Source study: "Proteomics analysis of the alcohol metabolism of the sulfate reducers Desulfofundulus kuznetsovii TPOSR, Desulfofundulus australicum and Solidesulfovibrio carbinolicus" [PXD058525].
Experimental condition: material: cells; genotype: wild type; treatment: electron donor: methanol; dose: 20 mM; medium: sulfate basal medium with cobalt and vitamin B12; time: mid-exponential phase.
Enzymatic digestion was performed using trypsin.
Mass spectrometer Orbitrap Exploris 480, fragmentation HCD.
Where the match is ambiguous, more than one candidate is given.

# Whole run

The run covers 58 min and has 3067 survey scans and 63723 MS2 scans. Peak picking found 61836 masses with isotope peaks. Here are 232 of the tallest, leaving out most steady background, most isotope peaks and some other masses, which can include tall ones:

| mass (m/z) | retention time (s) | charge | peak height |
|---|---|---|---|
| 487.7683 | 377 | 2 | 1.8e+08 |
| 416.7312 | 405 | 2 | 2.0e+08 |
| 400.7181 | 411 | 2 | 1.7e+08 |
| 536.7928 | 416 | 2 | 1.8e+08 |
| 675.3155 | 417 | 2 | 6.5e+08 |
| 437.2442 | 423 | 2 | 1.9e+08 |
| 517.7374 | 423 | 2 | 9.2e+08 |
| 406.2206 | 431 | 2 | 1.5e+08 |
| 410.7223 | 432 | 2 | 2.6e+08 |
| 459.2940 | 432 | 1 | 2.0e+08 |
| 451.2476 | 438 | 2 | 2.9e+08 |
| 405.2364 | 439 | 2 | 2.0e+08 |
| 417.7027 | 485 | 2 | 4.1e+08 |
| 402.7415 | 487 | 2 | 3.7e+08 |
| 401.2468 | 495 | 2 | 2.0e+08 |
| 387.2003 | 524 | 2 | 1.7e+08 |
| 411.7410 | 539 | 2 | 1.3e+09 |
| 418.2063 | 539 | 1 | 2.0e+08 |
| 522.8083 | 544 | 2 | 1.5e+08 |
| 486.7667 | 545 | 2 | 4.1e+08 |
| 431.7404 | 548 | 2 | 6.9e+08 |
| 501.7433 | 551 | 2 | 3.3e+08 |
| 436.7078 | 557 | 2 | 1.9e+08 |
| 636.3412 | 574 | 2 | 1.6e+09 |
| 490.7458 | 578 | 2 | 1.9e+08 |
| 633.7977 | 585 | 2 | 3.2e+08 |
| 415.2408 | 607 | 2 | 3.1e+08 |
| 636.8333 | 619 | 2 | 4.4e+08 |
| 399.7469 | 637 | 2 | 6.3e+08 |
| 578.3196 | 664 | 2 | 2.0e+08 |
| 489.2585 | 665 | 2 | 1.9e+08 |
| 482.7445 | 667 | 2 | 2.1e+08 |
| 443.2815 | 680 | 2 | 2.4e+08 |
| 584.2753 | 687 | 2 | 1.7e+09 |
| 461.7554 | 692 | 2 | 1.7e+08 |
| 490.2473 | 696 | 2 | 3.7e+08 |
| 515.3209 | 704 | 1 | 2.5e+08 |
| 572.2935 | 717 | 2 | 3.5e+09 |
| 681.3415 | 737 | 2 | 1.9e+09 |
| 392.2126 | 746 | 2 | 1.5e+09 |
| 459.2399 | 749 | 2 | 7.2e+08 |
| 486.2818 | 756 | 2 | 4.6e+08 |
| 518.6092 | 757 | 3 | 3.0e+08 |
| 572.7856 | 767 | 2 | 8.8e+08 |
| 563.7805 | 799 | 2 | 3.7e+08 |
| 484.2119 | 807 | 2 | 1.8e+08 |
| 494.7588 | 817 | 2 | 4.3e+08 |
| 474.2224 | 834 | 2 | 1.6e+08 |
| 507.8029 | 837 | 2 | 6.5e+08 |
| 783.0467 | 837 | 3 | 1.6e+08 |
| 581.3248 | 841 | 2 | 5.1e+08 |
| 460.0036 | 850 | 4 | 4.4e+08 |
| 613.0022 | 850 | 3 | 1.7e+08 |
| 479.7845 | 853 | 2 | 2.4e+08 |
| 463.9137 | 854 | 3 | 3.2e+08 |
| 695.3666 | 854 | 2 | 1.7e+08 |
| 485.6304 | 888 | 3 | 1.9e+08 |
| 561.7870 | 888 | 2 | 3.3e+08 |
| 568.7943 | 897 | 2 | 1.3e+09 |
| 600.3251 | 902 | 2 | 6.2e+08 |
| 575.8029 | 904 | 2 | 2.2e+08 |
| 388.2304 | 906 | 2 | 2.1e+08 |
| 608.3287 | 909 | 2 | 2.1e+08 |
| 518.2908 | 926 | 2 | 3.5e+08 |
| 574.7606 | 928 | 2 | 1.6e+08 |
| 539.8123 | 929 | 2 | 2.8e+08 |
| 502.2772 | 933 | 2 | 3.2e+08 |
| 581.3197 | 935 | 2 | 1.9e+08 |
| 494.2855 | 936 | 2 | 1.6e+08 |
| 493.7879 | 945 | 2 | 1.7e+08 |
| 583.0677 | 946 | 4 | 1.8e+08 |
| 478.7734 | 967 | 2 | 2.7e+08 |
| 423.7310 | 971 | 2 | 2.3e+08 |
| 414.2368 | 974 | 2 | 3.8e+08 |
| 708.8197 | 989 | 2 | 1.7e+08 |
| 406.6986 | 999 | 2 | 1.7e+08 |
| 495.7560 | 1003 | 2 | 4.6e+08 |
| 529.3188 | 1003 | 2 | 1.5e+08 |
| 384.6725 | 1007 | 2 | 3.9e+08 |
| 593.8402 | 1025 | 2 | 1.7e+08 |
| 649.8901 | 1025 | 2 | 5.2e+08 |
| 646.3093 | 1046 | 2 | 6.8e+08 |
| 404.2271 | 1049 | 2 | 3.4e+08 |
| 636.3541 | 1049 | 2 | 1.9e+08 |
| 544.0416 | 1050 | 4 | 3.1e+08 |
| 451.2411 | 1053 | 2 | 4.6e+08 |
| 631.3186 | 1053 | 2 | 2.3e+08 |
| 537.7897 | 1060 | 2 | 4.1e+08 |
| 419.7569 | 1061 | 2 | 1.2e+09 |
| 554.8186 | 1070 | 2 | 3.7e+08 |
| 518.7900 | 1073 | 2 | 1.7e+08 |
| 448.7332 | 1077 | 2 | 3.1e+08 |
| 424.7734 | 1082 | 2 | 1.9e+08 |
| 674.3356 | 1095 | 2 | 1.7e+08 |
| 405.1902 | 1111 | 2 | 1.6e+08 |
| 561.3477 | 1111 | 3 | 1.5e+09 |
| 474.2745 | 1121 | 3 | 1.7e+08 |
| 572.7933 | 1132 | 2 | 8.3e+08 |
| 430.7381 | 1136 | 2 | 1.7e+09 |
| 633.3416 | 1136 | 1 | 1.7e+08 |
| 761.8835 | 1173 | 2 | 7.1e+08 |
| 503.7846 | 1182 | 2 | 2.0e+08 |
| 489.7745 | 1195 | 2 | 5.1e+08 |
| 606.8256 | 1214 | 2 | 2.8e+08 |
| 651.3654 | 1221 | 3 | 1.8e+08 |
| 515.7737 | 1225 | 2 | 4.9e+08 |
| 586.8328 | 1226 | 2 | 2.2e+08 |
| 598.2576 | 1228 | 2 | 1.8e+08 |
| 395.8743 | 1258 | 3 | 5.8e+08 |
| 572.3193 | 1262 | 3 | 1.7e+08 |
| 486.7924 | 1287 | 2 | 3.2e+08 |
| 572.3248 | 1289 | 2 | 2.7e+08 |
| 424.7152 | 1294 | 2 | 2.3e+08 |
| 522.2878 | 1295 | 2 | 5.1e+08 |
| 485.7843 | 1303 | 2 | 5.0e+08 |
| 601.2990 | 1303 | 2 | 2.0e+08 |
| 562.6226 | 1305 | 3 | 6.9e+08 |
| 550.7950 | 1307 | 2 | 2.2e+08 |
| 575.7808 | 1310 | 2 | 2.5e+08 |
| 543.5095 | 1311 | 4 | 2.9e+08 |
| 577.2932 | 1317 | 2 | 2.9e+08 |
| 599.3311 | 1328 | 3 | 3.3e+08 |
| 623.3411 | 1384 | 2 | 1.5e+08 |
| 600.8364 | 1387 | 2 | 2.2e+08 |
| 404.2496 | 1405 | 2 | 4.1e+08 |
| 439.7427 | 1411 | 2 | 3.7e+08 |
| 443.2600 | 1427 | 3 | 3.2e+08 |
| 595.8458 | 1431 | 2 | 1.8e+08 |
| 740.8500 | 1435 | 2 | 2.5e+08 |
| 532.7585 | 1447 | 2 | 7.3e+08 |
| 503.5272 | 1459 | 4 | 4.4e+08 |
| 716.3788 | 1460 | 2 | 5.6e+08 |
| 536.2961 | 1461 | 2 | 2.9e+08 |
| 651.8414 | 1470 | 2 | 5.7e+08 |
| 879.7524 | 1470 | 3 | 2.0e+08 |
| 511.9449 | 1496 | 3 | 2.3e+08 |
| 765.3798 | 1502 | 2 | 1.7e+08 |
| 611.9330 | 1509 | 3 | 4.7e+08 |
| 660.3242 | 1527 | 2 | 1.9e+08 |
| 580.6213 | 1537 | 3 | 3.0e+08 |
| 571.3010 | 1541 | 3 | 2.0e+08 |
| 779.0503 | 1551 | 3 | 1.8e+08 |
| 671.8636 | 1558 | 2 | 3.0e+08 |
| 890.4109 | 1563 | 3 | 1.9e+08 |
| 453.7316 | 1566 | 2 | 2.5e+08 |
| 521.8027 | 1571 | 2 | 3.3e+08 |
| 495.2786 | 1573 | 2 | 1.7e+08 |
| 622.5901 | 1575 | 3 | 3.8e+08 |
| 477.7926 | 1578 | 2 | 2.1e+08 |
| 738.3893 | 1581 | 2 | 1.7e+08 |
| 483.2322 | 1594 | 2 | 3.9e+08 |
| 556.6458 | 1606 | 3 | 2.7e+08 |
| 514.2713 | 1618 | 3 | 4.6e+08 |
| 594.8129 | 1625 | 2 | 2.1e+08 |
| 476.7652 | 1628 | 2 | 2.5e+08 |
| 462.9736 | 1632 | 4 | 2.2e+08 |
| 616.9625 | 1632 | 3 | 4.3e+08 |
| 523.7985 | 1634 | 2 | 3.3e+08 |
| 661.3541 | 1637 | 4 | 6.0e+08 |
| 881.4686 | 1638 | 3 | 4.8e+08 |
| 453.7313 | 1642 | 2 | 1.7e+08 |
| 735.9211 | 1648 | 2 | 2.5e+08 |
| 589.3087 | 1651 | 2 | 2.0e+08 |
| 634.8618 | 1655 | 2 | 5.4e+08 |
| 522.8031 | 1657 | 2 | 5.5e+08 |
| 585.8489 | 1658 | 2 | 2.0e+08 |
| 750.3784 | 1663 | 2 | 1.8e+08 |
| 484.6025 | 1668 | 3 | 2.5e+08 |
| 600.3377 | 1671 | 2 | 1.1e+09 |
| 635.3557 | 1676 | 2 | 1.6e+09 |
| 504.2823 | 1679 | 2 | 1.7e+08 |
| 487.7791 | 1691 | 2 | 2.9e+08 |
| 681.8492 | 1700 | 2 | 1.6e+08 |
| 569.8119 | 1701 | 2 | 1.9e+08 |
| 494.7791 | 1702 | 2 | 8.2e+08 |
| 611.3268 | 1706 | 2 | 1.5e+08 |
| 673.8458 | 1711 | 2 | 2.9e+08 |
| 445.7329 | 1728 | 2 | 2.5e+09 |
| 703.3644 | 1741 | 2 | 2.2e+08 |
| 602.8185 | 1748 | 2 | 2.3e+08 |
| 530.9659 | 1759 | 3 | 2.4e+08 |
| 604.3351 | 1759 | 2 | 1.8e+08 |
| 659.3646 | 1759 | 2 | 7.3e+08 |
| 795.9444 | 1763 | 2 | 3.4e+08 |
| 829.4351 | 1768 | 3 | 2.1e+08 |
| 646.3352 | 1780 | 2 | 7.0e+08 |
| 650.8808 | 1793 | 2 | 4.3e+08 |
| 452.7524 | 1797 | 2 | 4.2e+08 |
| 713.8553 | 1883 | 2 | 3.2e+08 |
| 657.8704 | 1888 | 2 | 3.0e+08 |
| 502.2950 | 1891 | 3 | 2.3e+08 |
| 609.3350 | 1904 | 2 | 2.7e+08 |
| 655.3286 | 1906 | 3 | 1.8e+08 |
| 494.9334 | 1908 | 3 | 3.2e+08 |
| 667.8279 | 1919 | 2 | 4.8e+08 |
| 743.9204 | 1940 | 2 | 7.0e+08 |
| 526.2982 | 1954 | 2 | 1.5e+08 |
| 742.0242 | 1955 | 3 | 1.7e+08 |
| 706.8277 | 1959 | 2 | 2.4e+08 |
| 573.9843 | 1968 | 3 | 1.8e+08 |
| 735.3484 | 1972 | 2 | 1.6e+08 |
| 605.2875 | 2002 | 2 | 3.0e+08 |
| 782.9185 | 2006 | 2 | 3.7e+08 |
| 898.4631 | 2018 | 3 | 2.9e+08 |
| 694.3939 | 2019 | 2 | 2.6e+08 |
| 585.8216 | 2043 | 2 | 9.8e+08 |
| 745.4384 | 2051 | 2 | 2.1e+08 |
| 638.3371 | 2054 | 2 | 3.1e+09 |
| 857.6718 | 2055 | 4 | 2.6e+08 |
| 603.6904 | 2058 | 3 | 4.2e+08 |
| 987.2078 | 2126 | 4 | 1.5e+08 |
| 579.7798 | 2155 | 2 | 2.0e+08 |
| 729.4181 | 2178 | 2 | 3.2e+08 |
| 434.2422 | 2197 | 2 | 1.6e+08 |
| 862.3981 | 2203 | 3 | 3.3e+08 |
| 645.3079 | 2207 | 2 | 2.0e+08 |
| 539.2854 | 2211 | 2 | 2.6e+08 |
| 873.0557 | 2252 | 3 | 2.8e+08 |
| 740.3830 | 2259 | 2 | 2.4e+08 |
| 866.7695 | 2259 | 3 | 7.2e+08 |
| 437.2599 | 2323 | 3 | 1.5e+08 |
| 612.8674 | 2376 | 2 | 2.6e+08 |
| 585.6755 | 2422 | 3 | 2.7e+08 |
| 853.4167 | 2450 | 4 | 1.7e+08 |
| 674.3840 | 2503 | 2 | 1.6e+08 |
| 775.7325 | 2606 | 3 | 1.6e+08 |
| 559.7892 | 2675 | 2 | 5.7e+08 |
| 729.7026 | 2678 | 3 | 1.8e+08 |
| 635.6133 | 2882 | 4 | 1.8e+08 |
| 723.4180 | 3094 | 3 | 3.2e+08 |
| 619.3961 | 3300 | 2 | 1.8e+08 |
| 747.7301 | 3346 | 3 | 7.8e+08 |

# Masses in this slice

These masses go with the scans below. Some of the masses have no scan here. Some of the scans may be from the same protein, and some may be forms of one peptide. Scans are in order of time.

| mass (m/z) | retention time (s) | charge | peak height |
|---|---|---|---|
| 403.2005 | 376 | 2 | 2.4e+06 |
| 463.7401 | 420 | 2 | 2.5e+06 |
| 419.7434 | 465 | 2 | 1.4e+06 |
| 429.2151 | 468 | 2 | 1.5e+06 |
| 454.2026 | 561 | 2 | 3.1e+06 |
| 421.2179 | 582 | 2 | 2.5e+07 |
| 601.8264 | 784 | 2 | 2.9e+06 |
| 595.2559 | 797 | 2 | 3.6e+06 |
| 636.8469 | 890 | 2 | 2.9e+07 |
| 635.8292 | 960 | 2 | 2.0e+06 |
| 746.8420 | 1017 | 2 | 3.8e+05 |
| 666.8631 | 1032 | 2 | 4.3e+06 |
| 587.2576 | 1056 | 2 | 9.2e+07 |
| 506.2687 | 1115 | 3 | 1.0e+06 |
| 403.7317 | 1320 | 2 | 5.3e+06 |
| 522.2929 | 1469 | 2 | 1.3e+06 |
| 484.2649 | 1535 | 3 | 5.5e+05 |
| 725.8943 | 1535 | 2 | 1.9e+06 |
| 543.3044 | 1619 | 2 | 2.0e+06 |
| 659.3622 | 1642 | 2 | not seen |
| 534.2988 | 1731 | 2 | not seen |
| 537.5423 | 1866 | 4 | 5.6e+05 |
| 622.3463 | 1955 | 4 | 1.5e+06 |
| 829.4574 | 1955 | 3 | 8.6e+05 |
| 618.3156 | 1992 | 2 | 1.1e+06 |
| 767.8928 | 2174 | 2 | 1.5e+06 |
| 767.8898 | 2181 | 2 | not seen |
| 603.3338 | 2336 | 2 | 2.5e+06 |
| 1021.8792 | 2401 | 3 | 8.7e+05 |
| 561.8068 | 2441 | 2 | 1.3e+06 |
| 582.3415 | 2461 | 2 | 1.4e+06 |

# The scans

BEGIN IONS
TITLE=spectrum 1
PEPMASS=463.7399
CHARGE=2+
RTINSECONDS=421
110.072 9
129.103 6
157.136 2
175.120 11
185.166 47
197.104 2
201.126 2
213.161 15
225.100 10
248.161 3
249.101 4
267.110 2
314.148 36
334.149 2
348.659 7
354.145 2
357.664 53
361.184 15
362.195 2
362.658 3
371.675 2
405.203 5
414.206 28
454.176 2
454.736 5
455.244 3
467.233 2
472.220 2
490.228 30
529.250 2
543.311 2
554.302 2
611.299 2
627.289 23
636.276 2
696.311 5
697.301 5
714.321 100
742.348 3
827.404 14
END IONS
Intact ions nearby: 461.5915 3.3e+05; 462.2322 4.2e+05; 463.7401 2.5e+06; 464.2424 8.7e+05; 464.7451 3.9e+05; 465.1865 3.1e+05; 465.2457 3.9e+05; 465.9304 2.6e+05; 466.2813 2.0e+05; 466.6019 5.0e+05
Plausible peptides:
1. VLSHEGER, 0.99
Assignments: {"110.072": "Imm-H", "175.120": "y_1", "185.166": "a_2", "197.104": "internal SH-CO", "201.126": "internal LS", "213.161": "b_2", "225.100": "internal SH", "249.101": "internal HE-H2O", "267.110": "internal HE", "314.148": "y_5^2", "348.659": "y_6-H2O^2", "354.145": "internal SHE", "357.664": "y_6^2", "361.184": "y_3", "405.203": "y_7-H2O^2", "414.206": "y_7^2", "454.736": "prec-H2O^2", "472.220": "y_4-H2O", "490.228": "y_4", "627.289": "y_5", "696.311": "y_6-H2O", "714.321": "y_6", "827.404": "y_7"}

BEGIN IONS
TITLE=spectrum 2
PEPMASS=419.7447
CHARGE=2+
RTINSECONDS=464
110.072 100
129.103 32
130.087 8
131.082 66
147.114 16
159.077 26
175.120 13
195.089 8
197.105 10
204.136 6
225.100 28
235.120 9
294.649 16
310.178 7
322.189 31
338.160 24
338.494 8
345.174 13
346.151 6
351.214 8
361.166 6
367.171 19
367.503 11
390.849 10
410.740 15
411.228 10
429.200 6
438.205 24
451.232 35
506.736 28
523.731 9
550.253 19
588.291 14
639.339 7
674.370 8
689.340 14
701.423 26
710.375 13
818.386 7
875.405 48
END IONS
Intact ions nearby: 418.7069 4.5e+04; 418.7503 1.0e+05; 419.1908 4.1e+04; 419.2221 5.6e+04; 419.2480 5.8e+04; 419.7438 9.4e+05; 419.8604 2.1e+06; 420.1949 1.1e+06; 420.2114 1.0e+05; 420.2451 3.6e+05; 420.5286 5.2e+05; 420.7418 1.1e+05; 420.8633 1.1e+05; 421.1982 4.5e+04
Plausible peptides:
1. HPELSKK, 0.30
2. none of these, 0.70
Assignments: {"110.072": "Imm-H", "129.103": "y_1-H2O", "130.087": "y_1-NH3", "147.114": "y_1", "235.120": "b_2", "346.151": "b_3-H2O", "351.214": "y_6^2", "410.740": "prec-H2O^2", "411.228": "prec-NH3^2", "674.370": "b_6-H2O", "701.423": "y_6"}

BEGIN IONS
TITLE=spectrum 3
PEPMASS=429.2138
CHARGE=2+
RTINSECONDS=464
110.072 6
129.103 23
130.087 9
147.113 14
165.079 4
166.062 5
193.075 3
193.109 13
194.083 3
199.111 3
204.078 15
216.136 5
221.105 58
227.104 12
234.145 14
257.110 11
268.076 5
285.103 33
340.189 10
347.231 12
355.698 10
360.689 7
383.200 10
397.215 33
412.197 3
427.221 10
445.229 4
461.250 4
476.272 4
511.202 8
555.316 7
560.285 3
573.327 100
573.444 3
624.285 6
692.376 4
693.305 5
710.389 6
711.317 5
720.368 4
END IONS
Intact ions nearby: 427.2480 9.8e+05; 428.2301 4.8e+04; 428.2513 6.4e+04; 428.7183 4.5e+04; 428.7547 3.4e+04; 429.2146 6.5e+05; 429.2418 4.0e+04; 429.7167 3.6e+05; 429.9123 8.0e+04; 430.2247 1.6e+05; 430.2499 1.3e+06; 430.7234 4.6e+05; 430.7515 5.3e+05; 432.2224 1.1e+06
Plausible peptides:
1. M(+15.99)HPELSK, 0.99
Assignments: {"110.072": "Imm-H", "129.103": "y_1-H2O", "130.087": "y_1-NH3", "147.113": "y_1", "199.111": "internal PE-CO", "216.136": "y_2-H2O", "221.105": "b_2-CH4SO", "227.104": "internal PE", "234.145": "y_2", "257.110": "a_2", "285.103": "b_2", "340.189": "internal PEL", "347.231": "y_3", "355.698": "y_6^2", "397.215": "prec-CH4SO^2", "427.221": "internal PELS", "476.272": "y_4", "511.202": "b_4", "555.316": "y_5-H2O", "560.285": "b_5-CH4SO", "573.327": "y_5", "624.285": "b_5", "692.376": "y_6-H2O", "693.305": "b_6-H2O", "710.389": "y_6", "711.317": "b_6"}

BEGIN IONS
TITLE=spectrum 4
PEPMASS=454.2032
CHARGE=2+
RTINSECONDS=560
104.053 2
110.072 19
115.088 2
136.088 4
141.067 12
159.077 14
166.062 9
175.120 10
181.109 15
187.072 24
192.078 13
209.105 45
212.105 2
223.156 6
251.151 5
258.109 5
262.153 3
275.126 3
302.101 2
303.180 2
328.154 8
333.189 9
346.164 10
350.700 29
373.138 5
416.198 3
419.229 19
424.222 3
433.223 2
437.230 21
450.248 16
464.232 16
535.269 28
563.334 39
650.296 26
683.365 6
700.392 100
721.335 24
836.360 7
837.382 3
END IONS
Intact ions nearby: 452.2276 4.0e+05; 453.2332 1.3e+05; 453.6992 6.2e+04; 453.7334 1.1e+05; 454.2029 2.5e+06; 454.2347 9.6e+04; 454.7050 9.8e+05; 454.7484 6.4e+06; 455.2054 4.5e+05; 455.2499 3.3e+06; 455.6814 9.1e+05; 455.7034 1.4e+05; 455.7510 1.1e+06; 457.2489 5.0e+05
Plausible peptides:
1. ADADAMASR, 0.99
Assignments: {"104.053": "Imm-M", "159.077": "a_2", "175.120": "y_1", "187.072": "b_2", "258.109": "b_3", "262.153": "y_2", "302.101": "internal DAD", "333.189": "y_3", "373.138": "b_4", "464.232": "y_4", "535.269": "y_5", "650.296": "y_6", "721.335": "y_7", "836.360": "y_8"}

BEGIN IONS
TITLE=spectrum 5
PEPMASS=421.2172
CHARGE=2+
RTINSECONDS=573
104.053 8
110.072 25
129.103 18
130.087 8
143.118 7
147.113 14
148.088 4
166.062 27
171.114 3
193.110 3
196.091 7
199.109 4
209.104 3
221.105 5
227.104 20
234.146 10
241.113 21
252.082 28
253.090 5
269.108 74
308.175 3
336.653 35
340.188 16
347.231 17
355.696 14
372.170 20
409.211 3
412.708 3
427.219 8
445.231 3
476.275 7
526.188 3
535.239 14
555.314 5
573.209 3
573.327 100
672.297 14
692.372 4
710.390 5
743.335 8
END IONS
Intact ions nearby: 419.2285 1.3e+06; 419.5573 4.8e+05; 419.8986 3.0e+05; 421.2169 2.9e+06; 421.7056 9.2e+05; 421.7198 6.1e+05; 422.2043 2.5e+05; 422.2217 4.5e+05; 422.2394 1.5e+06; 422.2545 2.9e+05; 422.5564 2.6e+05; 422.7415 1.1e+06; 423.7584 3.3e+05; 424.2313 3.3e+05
Relative to scan 3, the neutral mass is about 15.99 Da lighter. Recurring here: scan 3's y_1, y_2, y_3, y_4, y_5, y_6 and y_6^2. Shifted by that mass: scan 3's b_2 to 269.108.
Plausible peptides:
1. MHPELSK, 0.99
Assignments: {"104.053": "Imm-M", "110.072": "Imm-H", "129.103": "y_1-H2O", "130.087": "y_1-NH3", "147.113": "y_1", "199.109": "internal PE-CO", "227.104": "internal PE", "234.146": "y_2", "241.113": "a_2", "269.108": "b_2", "340.188": "internal PEL", "347.231": "y_3", "355.696": "y_6^2", "412.708": "prec-NH3^2", "427.219": "internal PELS", "476.275": "y_4", "555.314": "y_5-H2O", "573.327": "y_5", "692.372": "y_6-H2O", "710.390": "y_6"}

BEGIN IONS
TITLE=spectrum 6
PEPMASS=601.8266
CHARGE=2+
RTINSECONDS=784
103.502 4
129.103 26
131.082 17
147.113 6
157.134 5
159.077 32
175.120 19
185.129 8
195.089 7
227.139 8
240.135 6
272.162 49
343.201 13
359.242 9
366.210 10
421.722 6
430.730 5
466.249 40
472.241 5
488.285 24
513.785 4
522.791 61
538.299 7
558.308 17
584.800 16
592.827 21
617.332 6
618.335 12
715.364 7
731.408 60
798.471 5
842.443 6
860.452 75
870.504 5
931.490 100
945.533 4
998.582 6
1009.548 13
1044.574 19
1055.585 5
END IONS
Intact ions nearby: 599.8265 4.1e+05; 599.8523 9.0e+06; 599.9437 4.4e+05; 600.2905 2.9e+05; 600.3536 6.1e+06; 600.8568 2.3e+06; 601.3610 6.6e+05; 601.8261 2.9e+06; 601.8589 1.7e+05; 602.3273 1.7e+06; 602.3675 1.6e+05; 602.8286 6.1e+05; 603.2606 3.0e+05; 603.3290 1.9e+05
Plausible peptides:
1. SALAEKDEALR, 0.99
Assignments: {"131.082": "a_2", "157.134": "internal AL-CO", "159.077": "b_2", "175.120": "y_1", "185.129": "internal AL", "272.162": "b_3", "343.201": "b_4", "359.242": "y_3", "366.210": "y_6^2", "421.722": "y_7-H2O^2", "430.730": "y_7^2", "466.249": "y_8^2", "472.241": "b_5", "488.285": "y_4", "513.785": "y_9-H2O^2", "522.791": "y_9^2", "558.308": "y_10^2", "715.364": "b_7", "731.408": "y_6", "842.443": "y_7-H2O", "860.452": "y_7", "931.490": "y_8", "1044.574": "y_9"}

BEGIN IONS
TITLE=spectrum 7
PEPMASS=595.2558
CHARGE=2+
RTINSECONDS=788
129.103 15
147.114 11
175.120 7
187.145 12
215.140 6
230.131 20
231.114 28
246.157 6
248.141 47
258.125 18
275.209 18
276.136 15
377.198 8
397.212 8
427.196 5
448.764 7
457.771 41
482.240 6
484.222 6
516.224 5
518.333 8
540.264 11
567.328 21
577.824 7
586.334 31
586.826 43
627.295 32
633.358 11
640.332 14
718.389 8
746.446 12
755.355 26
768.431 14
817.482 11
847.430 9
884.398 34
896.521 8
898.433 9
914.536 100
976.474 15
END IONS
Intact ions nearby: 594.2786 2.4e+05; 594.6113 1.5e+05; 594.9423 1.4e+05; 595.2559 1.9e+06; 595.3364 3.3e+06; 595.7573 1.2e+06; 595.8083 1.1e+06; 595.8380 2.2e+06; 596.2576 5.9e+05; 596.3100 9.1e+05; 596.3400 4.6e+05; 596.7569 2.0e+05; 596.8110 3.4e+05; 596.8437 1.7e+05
Plausible peptides:
1. ASM(+15.99)EQSYMAR, 0.99
Assignments: {"175.120": "y_1", "246.157": "y_2", "377.198": "y_3", "484.222": "y_8-CH4SO^2", "516.224": "y_8^2", "540.264": "y_4", "627.295": "y_5", "755.355": "y_6", "884.398": "y_7"}
Probable second peptide in the scan: QFPALDKDKK/2 at m/z 595.34, with y_1 147.114, y_2 275.209, b_2 276.136, y_4 518.333, y_5 633.358, y_6 746.446, y_7 817.482, y_8 914.536

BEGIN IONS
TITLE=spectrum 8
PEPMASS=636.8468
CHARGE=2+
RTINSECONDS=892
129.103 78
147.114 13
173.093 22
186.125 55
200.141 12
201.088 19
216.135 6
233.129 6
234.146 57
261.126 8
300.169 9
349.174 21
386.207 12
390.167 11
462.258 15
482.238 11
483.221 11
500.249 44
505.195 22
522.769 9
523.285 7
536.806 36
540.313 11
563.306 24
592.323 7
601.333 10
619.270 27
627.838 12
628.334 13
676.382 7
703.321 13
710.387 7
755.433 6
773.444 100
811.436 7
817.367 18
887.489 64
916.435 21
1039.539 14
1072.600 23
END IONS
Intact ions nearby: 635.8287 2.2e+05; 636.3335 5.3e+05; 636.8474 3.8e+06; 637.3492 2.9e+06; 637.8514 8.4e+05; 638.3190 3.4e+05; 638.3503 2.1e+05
Plausible peptides:
1. AEGKNPLTIDSK, 0.99
Assignments: {"129.103": "y_1-H2O", "147.114": "y_1", "173.093": "a_2", "186.125": "internal GK", "201.088": "b_2", "216.135": "y_2-H2O", "234.146": "y_2", "300.169": "internal GKN", "349.174": "y_3", "386.207": "b_4", "462.258": "y_4", "482.238": "b_5-H2O", "483.221": "b_5-NH3", "500.249": "b_5", "536.806": "y_10^2", "563.306": "y_5", "592.323": "y_11-H2O^2", "601.333": "y_11^2", "627.838": "prec-H2O^2", "628.334": "prec-NH3^2", "710.387": "b_7", "755.433": "y_7-H2O", "773.444": "y_7", "811.436": "b_8", "887.489": "y_8", "1039.539": "b_10", "1072.600": "y_10"}

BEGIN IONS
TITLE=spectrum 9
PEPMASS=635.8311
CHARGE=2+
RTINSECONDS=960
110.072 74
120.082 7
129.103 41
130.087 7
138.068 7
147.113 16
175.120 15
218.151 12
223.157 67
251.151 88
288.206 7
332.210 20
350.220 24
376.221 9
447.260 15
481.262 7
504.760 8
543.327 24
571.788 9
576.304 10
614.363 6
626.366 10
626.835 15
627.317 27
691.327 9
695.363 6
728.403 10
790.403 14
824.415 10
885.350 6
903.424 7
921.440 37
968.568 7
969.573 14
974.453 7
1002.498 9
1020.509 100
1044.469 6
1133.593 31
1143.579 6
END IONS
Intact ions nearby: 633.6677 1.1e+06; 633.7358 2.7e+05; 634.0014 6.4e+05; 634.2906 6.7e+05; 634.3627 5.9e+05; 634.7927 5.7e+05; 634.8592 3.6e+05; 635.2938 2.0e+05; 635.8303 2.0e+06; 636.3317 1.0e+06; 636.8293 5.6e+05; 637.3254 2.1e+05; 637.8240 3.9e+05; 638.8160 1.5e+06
Plausible peptides:
1. HLVMVDEAGTAK, 0.99
Assignments: {"110.072": "Imm-H", "129.103": "y_1-H2O", "130.087": "y_1-NH3", "147.113": "y_1", "218.151": "y_2", "223.157": "a_2", "251.151": "b_2", "332.210": "b_3-H2O", "350.220": "b_3", "376.221": "y_4", "447.260": "y_5", "481.262": "b_4", "576.304": "y_6", "627.317": "prec-NH3^2", "691.327": "y_7", "695.363": "b_6", "790.403": "y_8", "903.424": "y_9-H2O", "921.440": "y_9", "1002.498": "y_10-H2O", "1020.509": "y_10", "1133.593": "y_11"}

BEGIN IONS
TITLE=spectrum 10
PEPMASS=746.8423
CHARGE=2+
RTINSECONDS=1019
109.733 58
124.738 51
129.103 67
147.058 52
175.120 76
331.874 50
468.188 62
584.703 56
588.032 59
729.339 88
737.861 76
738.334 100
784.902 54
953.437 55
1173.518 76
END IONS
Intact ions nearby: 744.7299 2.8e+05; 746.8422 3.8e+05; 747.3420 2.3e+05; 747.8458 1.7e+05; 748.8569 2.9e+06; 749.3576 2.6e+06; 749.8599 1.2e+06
Plausible peptides:
1. YRASMEQSYMAR, 0.90
Assignments: {"175.120": "y_1", "738.334": "b_6", "1173.518": "y_10"}

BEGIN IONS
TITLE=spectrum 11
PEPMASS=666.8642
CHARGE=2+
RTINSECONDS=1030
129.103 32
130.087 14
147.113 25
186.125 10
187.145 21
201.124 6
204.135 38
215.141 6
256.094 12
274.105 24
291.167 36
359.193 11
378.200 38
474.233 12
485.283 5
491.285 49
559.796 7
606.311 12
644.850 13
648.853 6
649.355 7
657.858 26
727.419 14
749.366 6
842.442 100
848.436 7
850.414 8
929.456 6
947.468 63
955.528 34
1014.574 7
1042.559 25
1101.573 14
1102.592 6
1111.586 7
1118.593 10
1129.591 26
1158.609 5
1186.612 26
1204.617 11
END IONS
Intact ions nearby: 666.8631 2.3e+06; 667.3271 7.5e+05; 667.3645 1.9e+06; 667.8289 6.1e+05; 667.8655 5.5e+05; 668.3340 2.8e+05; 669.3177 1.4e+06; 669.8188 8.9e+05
Plausible peptides:
1. TINRLEDISSGK, 0.99
Assignments: {"129.103": "y_1-H2O", "130.087": "y_1-NH3", "147.113": "y_1", "186.125": "y_2-H2O", "187.145": "a_2", "201.124": "internal IS", "204.135": "y_2", "215.141": "b_2", "291.167": "y_3", "378.200": "y_4", "485.283": "b_4", "491.285": "y_5", "559.796": "y_10^2", "606.311": "y_6", "657.858": "prec-H2O^2", "727.419": "b_6", "842.442": "b_7", "848.436": "y_8", "955.528": "b_8", "1042.559": "b_9", "1111.586": "b_10-H2O", "1118.593": "y_10", "1129.591": "b_10", "1186.612": "b_11"}
Probable second peptide in the scan: ASDIPTMTGNAQK/2 at m/z 667.33, with b_3 274.105, y_7 749.366, y_8 850.414, y_9 947.468

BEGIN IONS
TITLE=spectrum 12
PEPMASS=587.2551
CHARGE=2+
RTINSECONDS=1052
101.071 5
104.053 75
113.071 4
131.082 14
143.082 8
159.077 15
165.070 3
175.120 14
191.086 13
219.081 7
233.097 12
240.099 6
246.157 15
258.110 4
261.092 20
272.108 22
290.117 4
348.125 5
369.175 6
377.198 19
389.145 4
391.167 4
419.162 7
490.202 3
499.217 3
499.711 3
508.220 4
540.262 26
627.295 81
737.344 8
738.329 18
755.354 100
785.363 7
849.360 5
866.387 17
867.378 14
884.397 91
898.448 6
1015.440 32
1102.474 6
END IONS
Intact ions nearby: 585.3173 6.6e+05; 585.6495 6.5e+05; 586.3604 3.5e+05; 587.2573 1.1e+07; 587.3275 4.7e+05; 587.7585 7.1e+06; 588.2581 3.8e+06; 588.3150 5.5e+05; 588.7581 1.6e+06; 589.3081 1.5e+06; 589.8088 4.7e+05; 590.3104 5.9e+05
Compared with scan 7, the neutral mass is about 16.00 Da lighter. Recurring here: that scan's y_1, y_2, y_3, y_4, y_5, y_6 and y_7. Moved by the same mass, divided by the ion's charge: that scan's y_8^2 to 508.220.
Plausible peptides:
1. ASMEQSYMAR, 0.90
Assignments: {"101.071": "Imm-Q", "104.053": "Imm-M", "131.082": "a_2", "159.077": "b_2", "175.120": "y_1", "191.086": "internal SM-CO", "219.081": "internal SM", "233.097": "internal ME-CO", "240.099": "internal EQ-H2O", "246.157": "y_2", "258.110": "internal EQ", "261.092": "internal ME", "272.108": "b_3-H2O", "290.117": "b_3", "348.125": "internal SME", "369.175": "y_6-H2O^2", "377.198": "y_3", "391.167": "a_4", "419.162": "b_4", "499.217": "y_8-H2O^2", "499.711": "y_8-NH3^2", "508.220": "y_8^2", "540.262": "y_4", "627.295": "y_5", "737.344": "y_6-H2O", "738.329": "y_6-NH3", "755.354": "y_6", "866.387": "y_7-H2O", "867.378": "y_7-NH3", "884.397": "y_7", "1015.440": "y_8", "1102.474": "y_9"}

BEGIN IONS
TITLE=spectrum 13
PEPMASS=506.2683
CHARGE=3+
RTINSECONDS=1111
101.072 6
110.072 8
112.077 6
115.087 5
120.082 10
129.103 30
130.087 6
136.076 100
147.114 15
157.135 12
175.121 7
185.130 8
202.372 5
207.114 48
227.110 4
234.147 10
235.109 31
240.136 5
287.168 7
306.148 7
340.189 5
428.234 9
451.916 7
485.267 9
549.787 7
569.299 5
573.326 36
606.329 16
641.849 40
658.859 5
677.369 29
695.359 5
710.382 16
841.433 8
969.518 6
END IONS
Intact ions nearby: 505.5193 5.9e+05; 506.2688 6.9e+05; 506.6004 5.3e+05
Compared with scan 5, this peptide measures about 675.36 Da heavier. The peaks in common include that scan's y_1, y_2, y_5 and y_6.
Plausible peptides:
1. YAALEKMHPELSK, 0.99
Assignments: {"110.072": "Imm-H", "129.103": "y_1-H2O", "130.087": "y_1-NH3", "136.076": "Imm-Y", "147.114": "y_1", "157.135": "internal AL-CO", "185.130": "internal AL", "207.114": "a_2", "234.147": "y_2", "235.109": "b_2", "287.168": "y_5^2", "306.148": "b_3", "340.189": "internal PEL", "428.234": "y_11^3", "451.916": "y_12^3", "485.267": "y_8^2", "549.787": "y_9^2", "573.326": "y_5", "606.329": "y_10^2", "641.849": "y_11^2", "677.369": "y_12^2", "710.382": "y_6", "841.433": "y_7", "969.518": "y_8"}

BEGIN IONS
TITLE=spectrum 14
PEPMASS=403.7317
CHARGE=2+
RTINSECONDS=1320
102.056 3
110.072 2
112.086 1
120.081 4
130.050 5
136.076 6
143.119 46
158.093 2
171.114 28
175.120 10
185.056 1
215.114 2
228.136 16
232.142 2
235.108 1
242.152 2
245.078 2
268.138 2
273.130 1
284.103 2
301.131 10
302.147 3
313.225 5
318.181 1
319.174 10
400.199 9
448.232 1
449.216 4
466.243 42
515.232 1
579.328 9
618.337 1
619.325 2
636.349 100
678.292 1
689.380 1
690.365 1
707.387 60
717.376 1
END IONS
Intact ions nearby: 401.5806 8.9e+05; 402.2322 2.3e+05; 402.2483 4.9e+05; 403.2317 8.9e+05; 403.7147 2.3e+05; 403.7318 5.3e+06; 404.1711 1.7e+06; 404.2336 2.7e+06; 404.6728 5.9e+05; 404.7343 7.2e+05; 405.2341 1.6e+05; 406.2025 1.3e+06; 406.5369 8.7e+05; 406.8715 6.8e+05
Plausible peptides:
1. VAGLFSGR, 0.99
Assignments: {"112.086": "Imm-R-NH3", "120.081": "Imm-F", "143.119": "a_2", "158.093": "y_1-NH3", "171.114": "b_2", "175.120": "y_1", "215.114": "y_2-NH3", "228.136": "b_3", "232.142": "y_2", "235.108": "internal FS", "242.152": "internal AGL", "302.147": "y_3-NH3", "318.181": "internal GLF", "319.174": "y_3", "448.232": "y_4-H2O", "449.216": "y_4-NH3", "466.243": "y_4", "579.328": "y_5", "618.337": "y_6-H2O", "619.325": "y_6-NH3", "636.349": "y_6", "689.380": "y_7-H2O", "690.365": "y_7-NH3", "707.387": "y_7"}

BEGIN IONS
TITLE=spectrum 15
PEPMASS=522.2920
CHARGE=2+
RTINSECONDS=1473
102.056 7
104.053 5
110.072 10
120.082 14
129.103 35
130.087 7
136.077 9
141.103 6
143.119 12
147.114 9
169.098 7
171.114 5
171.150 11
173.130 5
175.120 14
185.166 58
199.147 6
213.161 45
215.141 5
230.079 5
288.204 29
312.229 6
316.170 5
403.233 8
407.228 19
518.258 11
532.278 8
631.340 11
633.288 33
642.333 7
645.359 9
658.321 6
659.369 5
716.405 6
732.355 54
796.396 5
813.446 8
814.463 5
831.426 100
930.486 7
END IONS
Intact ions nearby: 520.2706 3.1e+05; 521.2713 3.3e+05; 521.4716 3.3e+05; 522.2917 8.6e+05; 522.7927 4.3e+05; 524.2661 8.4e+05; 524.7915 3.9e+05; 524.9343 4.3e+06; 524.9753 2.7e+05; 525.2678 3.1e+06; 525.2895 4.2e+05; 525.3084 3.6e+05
Plausible peptides:
1. LVVVDDDLR, 0.99
Assignments: {"171.150": "internal VV-CO", "175.120": "y_1", "185.166": "a_2", "199.147": "internal VV", "213.161": "b_2", "288.204": "y_2", "312.229": "b_3", "403.233": "y_3", "518.258": "y_4", "633.288": "y_5", "732.355": "y_6", "831.426": "y_7", "930.486": "y_8"}

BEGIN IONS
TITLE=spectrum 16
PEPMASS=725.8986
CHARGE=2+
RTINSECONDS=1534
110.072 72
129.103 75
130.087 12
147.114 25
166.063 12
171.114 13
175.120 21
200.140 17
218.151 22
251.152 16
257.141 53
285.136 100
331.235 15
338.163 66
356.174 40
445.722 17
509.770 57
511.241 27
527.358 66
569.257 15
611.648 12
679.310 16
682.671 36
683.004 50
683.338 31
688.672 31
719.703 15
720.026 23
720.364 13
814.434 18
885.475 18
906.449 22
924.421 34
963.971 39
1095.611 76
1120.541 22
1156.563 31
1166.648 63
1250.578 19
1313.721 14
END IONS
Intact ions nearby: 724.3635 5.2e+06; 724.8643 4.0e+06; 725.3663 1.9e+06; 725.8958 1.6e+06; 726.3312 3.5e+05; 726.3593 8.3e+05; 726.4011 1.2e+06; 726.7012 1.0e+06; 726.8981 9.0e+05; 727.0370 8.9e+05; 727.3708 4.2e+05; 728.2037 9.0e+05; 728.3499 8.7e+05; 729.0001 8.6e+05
Plausible peptides:
1. HFAPLAGDDPVLAK, 0.90
Assignments: {"110.072": "Imm-H", "129.103": "y_1-H2O", "130.087": "y_1-NH3", "147.114": "y_1", "200.140": "y_2-H2O", "218.151": "y_2", "257.141": "a_2", "285.136": "b_2", "331.235": "y_3", "338.163": "b_3-H2O", "356.174": "b_3", "511.241": "b_10^2", "527.358": "y_5", "569.257": "internal PLAGDD", "814.434": "y_8", "885.475": "y_9", "924.421": "b_9", "1095.611": "y_11", "1120.541": "b_11", "1166.648": "y_12", "1313.721": "y_13"}

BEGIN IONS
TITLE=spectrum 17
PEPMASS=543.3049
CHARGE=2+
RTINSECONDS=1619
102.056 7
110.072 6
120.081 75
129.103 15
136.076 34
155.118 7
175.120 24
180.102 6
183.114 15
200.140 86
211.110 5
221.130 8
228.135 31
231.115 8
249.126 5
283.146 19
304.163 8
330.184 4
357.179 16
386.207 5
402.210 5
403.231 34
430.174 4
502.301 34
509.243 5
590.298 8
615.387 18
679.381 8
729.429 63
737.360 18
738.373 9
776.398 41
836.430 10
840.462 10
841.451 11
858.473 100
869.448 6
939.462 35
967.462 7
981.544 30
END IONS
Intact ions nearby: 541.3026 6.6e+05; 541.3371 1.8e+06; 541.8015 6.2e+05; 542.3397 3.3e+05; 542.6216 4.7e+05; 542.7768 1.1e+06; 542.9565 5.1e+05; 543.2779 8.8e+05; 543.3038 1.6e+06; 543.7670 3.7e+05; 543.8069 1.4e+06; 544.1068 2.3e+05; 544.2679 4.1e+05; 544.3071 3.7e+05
Plausible peptides:
1. NLENLVVER, 0.99
Assignments: {"102.056": "Imm-E", "175.120": "y_1", "200.140": "a_2", "211.110": "b_2-NH3", "228.135": "b_2", "304.163": "y_2", "357.179": "b_3", "386.207": "y_3-NH3", "403.231": "y_3", "502.301": "y_4", "615.387": "y_5", "729.429": "y_6", "840.462": "y_7-H2O", "841.451": "y_7-NH3", "858.473": "y_7"}

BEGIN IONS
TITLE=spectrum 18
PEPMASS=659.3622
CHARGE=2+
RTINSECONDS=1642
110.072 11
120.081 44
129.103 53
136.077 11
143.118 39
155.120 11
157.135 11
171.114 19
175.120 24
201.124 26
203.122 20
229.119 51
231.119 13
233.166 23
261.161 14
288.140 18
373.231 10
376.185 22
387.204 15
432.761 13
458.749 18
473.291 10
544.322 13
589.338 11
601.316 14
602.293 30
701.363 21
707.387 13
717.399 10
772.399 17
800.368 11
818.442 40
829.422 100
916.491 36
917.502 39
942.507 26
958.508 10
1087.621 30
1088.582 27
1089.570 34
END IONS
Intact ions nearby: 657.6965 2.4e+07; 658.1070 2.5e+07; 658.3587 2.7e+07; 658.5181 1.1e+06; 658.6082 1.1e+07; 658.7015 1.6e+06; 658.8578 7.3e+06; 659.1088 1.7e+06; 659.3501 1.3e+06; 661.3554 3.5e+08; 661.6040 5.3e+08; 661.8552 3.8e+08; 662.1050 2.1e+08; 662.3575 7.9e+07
Plausible peptides:
1. VMGLVTQSDIVR, 0.90
Assignments: {"175.120": "y_1", "203.122": "a_2", "231.119": "b_2", "288.140": "b_3", "544.322": "y_10^2", "589.338": "y_5", "601.316": "y_11-NH3^2", "717.399": "y_6", "818.442": "y_7", "917.502": "y_8", "1087.621": "y_10"}

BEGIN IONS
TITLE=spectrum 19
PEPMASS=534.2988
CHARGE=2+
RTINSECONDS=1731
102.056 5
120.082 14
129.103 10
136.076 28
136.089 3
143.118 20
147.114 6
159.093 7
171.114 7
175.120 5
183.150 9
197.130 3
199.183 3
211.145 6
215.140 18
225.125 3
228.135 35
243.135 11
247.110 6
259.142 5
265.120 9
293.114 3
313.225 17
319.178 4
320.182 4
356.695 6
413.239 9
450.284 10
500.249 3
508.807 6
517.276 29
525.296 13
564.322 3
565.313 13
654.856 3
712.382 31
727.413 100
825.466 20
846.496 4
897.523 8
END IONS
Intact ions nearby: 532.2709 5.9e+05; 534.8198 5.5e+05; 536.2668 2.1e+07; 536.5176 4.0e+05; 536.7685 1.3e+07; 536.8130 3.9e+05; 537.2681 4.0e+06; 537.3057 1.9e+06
Plausible peptides:
1. ELIFDKFR, 0.99
Assignments: {"102.056": "a_1", "120.082": "Imm-F", "175.120": "y_1", "215.140": "a_2", "225.125": "b_2-H2O", "243.135": "b_2", "356.695": "y_5^2", "413.239": "y_6^2", "450.284": "y_3", "525.296": "prec-H2O^2", "565.313": "y_4", "712.382": "y_5", "825.466": "y_6"}

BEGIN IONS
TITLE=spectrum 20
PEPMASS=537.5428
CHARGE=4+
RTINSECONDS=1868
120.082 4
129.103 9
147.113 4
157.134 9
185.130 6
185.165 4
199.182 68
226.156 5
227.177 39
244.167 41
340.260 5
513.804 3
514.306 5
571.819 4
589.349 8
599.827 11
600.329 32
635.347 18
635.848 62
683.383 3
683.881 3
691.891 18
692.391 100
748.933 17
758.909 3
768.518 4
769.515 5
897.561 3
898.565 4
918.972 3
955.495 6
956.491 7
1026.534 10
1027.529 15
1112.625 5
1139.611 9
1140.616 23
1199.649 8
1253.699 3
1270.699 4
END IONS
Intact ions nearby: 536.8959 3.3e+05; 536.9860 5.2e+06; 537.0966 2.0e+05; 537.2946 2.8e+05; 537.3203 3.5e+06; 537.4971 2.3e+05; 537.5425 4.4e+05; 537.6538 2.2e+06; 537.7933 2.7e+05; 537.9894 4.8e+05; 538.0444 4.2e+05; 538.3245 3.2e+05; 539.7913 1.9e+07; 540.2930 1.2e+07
Plausible peptides:
1. IVVDGFDLDDKSVDINKVR, 0.60
2. none of these, 0.40
Assignments: {"120.082": "Imm-F", "185.165": "a_2", "635.848": "y_11-H2O^2", "692.391": "y_12-H2O^2", "758.909": "y_13^2", "956.491": "b_9-H2O", "1270.699": "y_11-H2O"}

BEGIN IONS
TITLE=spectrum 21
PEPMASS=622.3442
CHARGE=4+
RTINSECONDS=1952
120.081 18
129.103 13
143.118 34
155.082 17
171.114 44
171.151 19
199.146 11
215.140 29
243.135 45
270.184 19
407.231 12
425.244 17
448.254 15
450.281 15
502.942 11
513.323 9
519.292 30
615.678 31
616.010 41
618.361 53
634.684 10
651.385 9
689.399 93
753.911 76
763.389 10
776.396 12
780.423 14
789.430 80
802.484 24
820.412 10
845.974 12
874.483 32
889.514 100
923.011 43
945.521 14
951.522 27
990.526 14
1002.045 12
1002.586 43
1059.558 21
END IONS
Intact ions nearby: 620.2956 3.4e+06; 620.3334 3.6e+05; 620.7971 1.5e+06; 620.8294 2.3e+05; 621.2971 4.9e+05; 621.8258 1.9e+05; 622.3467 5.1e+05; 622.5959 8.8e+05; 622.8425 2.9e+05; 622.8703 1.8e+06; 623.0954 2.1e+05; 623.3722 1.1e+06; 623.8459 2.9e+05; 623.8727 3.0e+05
Plausible peptides:
1. VAVVDTGPGIAPADRELIFDKFR, 0.99
Assignments: {"120.081": "Imm-F", "143.118": "a_2", "155.082": "internal GP", "171.114": "b_2", "171.151": "internal VV-CO", "199.146": "internal VV", "270.184": "b_3", "450.281": "y_3", "502.942": "y_12^3", "615.678": "y_16^3", "616.010": "y_16^3+i", "634.684": "y_17^3", "753.911": "y_12^2", "780.423": "y_13-H2O^2", "789.430": "y_13^2", "845.974": "y_14^2", "874.483": "y_15^2", "923.011": "y_16^2", "951.522": "y_17^2", "1002.045": "y_18^2", "1059.558": "y_19^2"}
Probable second peptide in the scan: ELISLAVAATTR/2 at m/z 622.87, with b_2 243.135, y_4 448.254, y_5 519.292, y_6 618.361, y_7 689.399, y_8 802.484, y_9 889.514

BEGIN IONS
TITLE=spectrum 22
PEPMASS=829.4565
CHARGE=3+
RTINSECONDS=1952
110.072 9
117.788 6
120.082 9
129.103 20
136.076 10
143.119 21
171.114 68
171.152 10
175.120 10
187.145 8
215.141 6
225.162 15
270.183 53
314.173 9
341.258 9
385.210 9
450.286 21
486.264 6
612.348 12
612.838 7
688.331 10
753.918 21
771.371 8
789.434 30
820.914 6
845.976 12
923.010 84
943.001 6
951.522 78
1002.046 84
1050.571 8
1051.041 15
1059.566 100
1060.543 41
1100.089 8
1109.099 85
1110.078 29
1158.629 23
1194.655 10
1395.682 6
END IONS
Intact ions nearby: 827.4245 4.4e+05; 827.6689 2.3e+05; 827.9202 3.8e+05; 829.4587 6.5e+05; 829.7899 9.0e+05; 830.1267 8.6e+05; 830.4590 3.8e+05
The same neutral mass as scan 21, in a different charge state and at about the same time. Recurring here: that scan's y_3, y_12^2, y_13^2, y_14^2, y_16^2, y_17^2, y_18^2 and y_19^2.
Plausible peptides:
1. VAVVDTGPGIAPADRELIFDKFR, 0.99
Assignments: {"120.082": "Imm-F", "143.119": "a_2", "171.114": "b_2", "175.120": "y_1", "270.183": "b_3", "314.173": "internal VVD", "385.210": "internal AVVD", "450.286": "y_3", "612.348": "y_9^2", "753.918": "y_12^2", "789.434": "y_13^2", "845.976": "y_14^2", "923.010": "y_16^2", "943.001": "y_17-NH3^2", "951.522": "y_17^2", "1002.046": "y_18^2", "1050.571": "y_8-NH3", "1051.041": "y_19-NH3^2", "1059.566": "y_19^2", "1100.089": "y_20-H2O^2", "1109.099": "y_20^2", "1158.629": "y_21^2"}

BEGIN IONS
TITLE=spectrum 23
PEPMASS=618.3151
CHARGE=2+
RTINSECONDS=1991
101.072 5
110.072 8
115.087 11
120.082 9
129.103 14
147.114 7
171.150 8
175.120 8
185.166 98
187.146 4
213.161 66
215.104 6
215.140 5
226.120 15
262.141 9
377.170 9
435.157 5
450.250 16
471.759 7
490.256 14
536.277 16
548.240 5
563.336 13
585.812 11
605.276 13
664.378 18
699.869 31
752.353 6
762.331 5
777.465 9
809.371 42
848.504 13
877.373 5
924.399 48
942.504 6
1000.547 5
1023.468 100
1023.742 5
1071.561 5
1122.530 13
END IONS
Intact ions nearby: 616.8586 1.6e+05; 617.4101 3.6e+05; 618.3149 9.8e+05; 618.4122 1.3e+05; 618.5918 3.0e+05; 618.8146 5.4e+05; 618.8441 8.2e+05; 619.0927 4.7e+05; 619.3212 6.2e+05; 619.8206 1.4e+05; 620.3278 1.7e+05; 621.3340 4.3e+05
Plausible peptides:
1. IVVDGFDLDDK, 0.99
Assignments: {"120.082": "Imm-F", "129.103": "y_1-H2O", "147.114": "y_1", "185.166": "a_2", "213.161": "b_2", "215.104": "internal VD", "262.141": "y_2", "377.170": "y_3", "435.157": "internal DGFD", "490.256": "y_4", "605.276": "y_5", "752.353": "y_6", "809.371": "y_7", "924.399": "y_8", "1023.468": "y_9", "1122.530": "y_10"}

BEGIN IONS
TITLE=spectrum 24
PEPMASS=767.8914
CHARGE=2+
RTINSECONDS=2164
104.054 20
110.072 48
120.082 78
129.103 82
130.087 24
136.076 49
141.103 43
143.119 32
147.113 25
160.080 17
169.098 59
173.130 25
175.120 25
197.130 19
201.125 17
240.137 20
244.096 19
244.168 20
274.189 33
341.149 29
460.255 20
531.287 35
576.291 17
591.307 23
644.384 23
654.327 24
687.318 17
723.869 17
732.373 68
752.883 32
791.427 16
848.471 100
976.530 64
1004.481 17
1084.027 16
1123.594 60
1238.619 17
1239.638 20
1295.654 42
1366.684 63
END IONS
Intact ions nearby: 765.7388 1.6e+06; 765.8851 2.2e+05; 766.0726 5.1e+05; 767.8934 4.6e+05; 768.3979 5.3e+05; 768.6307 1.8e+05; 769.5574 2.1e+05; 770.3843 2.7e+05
Plausible peptides:
1. APAGDFQGFLAGEVR, 0.99
Assignments: {"120.082": "Imm-F", "141.103": "a_2", "169.098": "b_2", "175.120": "y_1", "240.137": "b_3", "244.096": "internal AGD", "274.189": "y_2", "341.149": "internal PAGD", "460.255": "y_4", "531.287": "y_5", "644.384": "y_6", "687.318": "b_7", "723.869": "y_14-NH3^2", "732.373": "y_14^2", "848.471": "y_8", "976.530": "y_9", "1004.481": "b_10", "1123.594": "y_10", "1238.619": "y_11", "1295.654": "y_12", "1366.684": "y_13"}

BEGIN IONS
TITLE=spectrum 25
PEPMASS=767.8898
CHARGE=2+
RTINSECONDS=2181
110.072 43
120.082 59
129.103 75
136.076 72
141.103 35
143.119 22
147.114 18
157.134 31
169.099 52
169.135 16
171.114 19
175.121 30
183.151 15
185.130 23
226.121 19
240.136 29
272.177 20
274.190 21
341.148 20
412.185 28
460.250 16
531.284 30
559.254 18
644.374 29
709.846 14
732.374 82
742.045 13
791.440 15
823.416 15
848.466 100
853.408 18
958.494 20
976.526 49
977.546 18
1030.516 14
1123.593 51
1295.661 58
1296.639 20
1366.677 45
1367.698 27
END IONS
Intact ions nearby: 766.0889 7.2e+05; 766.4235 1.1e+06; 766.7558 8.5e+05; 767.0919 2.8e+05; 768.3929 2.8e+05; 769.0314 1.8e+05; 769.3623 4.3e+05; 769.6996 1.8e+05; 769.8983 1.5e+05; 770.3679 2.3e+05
Same precursor as scan 24 and at about the same time. Shared peaks include scan 24's y_5, y_6, y_8, y_9, y_10, y_12, y_13 and y_14^2.
Plausible peptides:
1. APAGDFQGFLAGEVR, 0.99
Assignments: {"120.082": "Imm-F", "141.103": "a_2", "157.134": "internal LA-CO", "169.099": "b_2", "175.121": "y_1", "185.130": "internal LA", "226.121": "internal PAG", "240.136": "b_3", "274.190": "y_2", "341.148": "internal PAGD", "412.185": "b_5", "460.250": "y_4", "531.284": "y_5", "559.254": "b_6", "644.374": "y_6", "732.374": "y_14^2", "791.440": "y_7", "848.466": "y_8", "958.494": "y_9-H2O", "976.526": "y_9", "1123.593": "y_10", "1295.661": "y_12", "1366.677": "y_13"}

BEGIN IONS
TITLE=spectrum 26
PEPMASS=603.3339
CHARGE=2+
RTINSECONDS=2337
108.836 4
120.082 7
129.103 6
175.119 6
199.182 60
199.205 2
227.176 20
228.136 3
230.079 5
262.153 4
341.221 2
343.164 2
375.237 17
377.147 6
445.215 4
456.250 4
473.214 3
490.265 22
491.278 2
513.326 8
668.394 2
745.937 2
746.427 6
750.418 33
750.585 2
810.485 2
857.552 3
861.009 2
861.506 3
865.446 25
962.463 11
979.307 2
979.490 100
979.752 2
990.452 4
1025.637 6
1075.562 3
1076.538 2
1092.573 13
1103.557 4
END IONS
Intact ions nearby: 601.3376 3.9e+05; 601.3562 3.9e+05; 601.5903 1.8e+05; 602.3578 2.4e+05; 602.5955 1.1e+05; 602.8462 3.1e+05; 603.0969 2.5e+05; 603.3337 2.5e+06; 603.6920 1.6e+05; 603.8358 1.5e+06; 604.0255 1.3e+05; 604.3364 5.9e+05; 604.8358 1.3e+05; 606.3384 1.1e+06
Plausible peptides:
1. LLNDFLDLSR, 0.99
Assignments: {"120.082": "Imm-F", "175.119": "y_1", "199.182": "a_2", "227.176": "b_2", "228.136": "internal LN", "230.079": "internal ND", "262.153": "y_2", "341.221": "b_3", "343.164": "internal LND", "375.237": "y_3", "377.147": "internal NDF", "456.250": "b_4", "490.265": "y_4", "750.418": "y_6", "865.446": "y_7", "962.463": "y_8-NH3", "979.490": "y_8", "1092.573": "y_9"}

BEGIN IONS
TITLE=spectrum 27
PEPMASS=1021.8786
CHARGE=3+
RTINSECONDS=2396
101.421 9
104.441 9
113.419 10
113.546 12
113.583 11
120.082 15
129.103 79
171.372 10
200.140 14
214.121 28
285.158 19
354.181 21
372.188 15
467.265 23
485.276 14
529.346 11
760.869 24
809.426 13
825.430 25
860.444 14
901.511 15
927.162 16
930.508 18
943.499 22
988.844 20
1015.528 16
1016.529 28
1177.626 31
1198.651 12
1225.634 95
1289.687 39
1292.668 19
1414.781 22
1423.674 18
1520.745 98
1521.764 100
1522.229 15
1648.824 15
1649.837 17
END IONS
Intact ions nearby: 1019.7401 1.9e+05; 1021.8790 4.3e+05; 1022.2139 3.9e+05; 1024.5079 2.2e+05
Plausible peptides: no reliable match
Some peaks fit a peptide that may have been co-isolated: VNASIKPSALFSQAKPMDFEGSVEGILAR/3 at m/z 1021.55, with b_2 214.121, b_3 285.158, b_4 372.188, y_5 529.346, y_9 901.511, y_11 1177.626, y_14 1520.745

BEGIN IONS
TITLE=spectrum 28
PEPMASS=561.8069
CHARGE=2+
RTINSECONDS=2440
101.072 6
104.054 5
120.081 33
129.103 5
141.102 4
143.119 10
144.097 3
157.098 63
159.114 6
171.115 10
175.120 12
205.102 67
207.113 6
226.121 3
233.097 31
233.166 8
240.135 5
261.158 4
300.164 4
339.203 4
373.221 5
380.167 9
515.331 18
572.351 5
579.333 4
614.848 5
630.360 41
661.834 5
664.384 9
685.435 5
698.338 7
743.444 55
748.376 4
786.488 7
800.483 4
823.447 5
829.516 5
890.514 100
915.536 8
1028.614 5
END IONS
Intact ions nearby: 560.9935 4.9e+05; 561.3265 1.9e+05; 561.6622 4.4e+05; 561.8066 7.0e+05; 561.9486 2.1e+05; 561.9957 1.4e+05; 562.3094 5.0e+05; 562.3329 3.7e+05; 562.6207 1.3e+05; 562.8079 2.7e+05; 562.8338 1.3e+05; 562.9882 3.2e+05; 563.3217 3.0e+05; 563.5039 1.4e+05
Plausible peptides:
1. TMFLDNLLR, 0.99
Assignments: {"104.054": "Imm-M", "120.081": "Imm-F", "175.120": "y_1", "205.102": "a_2", "233.097": "b_2", "380.167": "b_3", "515.331": "y_4", "630.360": "y_5", "743.444": "y_6", "890.514": "y_7"}

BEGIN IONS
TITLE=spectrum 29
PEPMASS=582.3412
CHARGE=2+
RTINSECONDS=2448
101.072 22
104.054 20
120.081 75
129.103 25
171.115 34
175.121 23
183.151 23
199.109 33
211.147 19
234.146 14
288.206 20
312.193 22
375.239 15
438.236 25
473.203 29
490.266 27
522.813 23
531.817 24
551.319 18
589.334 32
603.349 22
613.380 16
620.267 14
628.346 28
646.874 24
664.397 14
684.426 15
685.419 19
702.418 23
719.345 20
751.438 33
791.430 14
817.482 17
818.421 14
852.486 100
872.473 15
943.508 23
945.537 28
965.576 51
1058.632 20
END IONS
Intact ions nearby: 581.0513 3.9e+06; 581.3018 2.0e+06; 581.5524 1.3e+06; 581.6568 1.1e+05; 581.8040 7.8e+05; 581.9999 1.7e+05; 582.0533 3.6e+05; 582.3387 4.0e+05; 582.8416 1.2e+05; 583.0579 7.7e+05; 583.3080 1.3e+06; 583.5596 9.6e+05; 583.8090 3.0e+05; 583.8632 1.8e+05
Plausible peptides:
1. TPLTSLLGFSK, 0.99
Assignments: {"120.081": "Imm-F", "129.103": "y_1-H2O", "171.115": "a_2", "183.151": "internal PL-CO", "199.109": "b_2", "211.147": "internal PL", "234.146": "y_2", "312.193": "b_3", "438.236": "y_4", "522.813": "y_10-H2O^2", "531.817": "y_10^2", "551.319": "y_5", "664.397": "y_6", "751.438": "y_7", "852.486": "y_8", "965.576": "y_9"}

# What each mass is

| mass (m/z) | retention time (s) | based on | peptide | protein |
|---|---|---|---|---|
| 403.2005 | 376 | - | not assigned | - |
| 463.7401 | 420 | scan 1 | VLSHEGER | histidine kinase (A0A4P6HMN0) |
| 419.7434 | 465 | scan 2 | HPELSKK (only a guess) | nifJ, if the peptide is right |
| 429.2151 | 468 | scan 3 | M(+15.99)HPELSK | nifJ |
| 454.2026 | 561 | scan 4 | ADADAMASR | glnQ |
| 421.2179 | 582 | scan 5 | MHPELSK | nifJ |
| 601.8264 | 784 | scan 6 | SALAEKDEALR | histidine kinase (A0A4P6HMN0) |
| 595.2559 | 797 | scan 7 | ASM(+15.99)EQSYMAR | nifJ |
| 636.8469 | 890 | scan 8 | AEGKNPLTIDSK | nifJ |
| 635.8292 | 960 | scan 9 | HLVMVDEAGTAK | histidine kinase (A0A4P6HMN0) |
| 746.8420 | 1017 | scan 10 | YRASMEQSYMAR | nifJ |
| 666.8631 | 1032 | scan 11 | TINRLEDISSGK | glnQ |
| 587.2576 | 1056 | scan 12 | ASMEQSYMAR | nifJ |
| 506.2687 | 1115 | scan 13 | YAALEKMHPELSK | nifJ |
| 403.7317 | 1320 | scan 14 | VAGLFSGR | histidine kinase (A0A4P6HMN0) |
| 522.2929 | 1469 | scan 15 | LVVVDDDLR | histidine kinase (A0A4P6HMN0) |
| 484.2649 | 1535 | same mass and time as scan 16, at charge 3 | HFAPLAGDDPVLAK | histidine kinase (A0A4P6HMN0) |
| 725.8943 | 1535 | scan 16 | HFAPLAGDDPVLAK | histidine kinase (A0A4P6HMN0) |
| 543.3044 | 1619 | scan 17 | NLENLVVER | histidine kinase (A0A4P6HMN0) |
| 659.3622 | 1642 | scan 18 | VMGLVTQSDIVR | histidine kinase (A0A4P6HMN0) |
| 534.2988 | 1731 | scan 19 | ELIFDKFR | histidine kinase (A0A4P6HMN0) |
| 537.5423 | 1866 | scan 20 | IVVDGFDLDDKSVDINKVR (uncertain) | glnQ, if the peptide is right |
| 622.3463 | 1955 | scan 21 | VAVVDTGPGIAPADRELIFDKFR | histidine kinase (A0A4P6HMN0) |
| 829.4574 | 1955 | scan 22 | VAVVDTGPGIAPADRELIFDKFR | histidine kinase (A0A4P6HMN0) |
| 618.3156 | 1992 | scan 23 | IVVDGFDLDDK | glnQ |
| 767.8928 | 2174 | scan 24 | APAGDFQGFLAGEVR | nifJ |
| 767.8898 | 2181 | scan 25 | APAGDFQGFLAGEVR | nifJ |
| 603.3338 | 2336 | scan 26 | LLNDFLDLSR | histidine kinase (A0A4P6HMN0) |
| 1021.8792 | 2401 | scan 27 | not assigned | - |
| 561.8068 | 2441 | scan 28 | TMFLDNLLR | histidine kinase (A0A4P6HMN0) |
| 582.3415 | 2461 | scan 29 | TPLTSLLGFSK | histidine kinase (A0A4P6HMN0) |

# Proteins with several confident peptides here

- Scans 1, 6, 9, 14, 15, 16, 17, 18, 19, 21, 22, 26, 28 and 29: 13 peptides of histidine kinase (C3Y92_14170, A0A4P6HMN0, Solidesulfovibrio carbinolicus). These scans cover residues 102-113, 232-252, 264-274, 284-292, 412-420, 458-468, 477-490, 501-508, 512-521, 547-554 and 611-633 of its 820 residues.
- Scans 3, 5, 7, 8, 10, 12, 13, 24 and 25: 6 peptides of Pyruvate:ferredoxin oxidoreductase (nifJ, A0A4P6HK05, Solidesulfovibrio carbinolicus). These scans cover residues 1106-1145 and 1147-1158 of its 1213 residues. Scan 2 may belong here too.
- Scans 4, 11 and 23: 3 peptides of Glutamine ABC transporter ATP-binding protein (glnQ, A0A4P6HZS7, Solidesulfovibrio carbinolicus). These scans cover residues 52-74 and 117-125 of its 246 residues. Scan 20 may belong here too.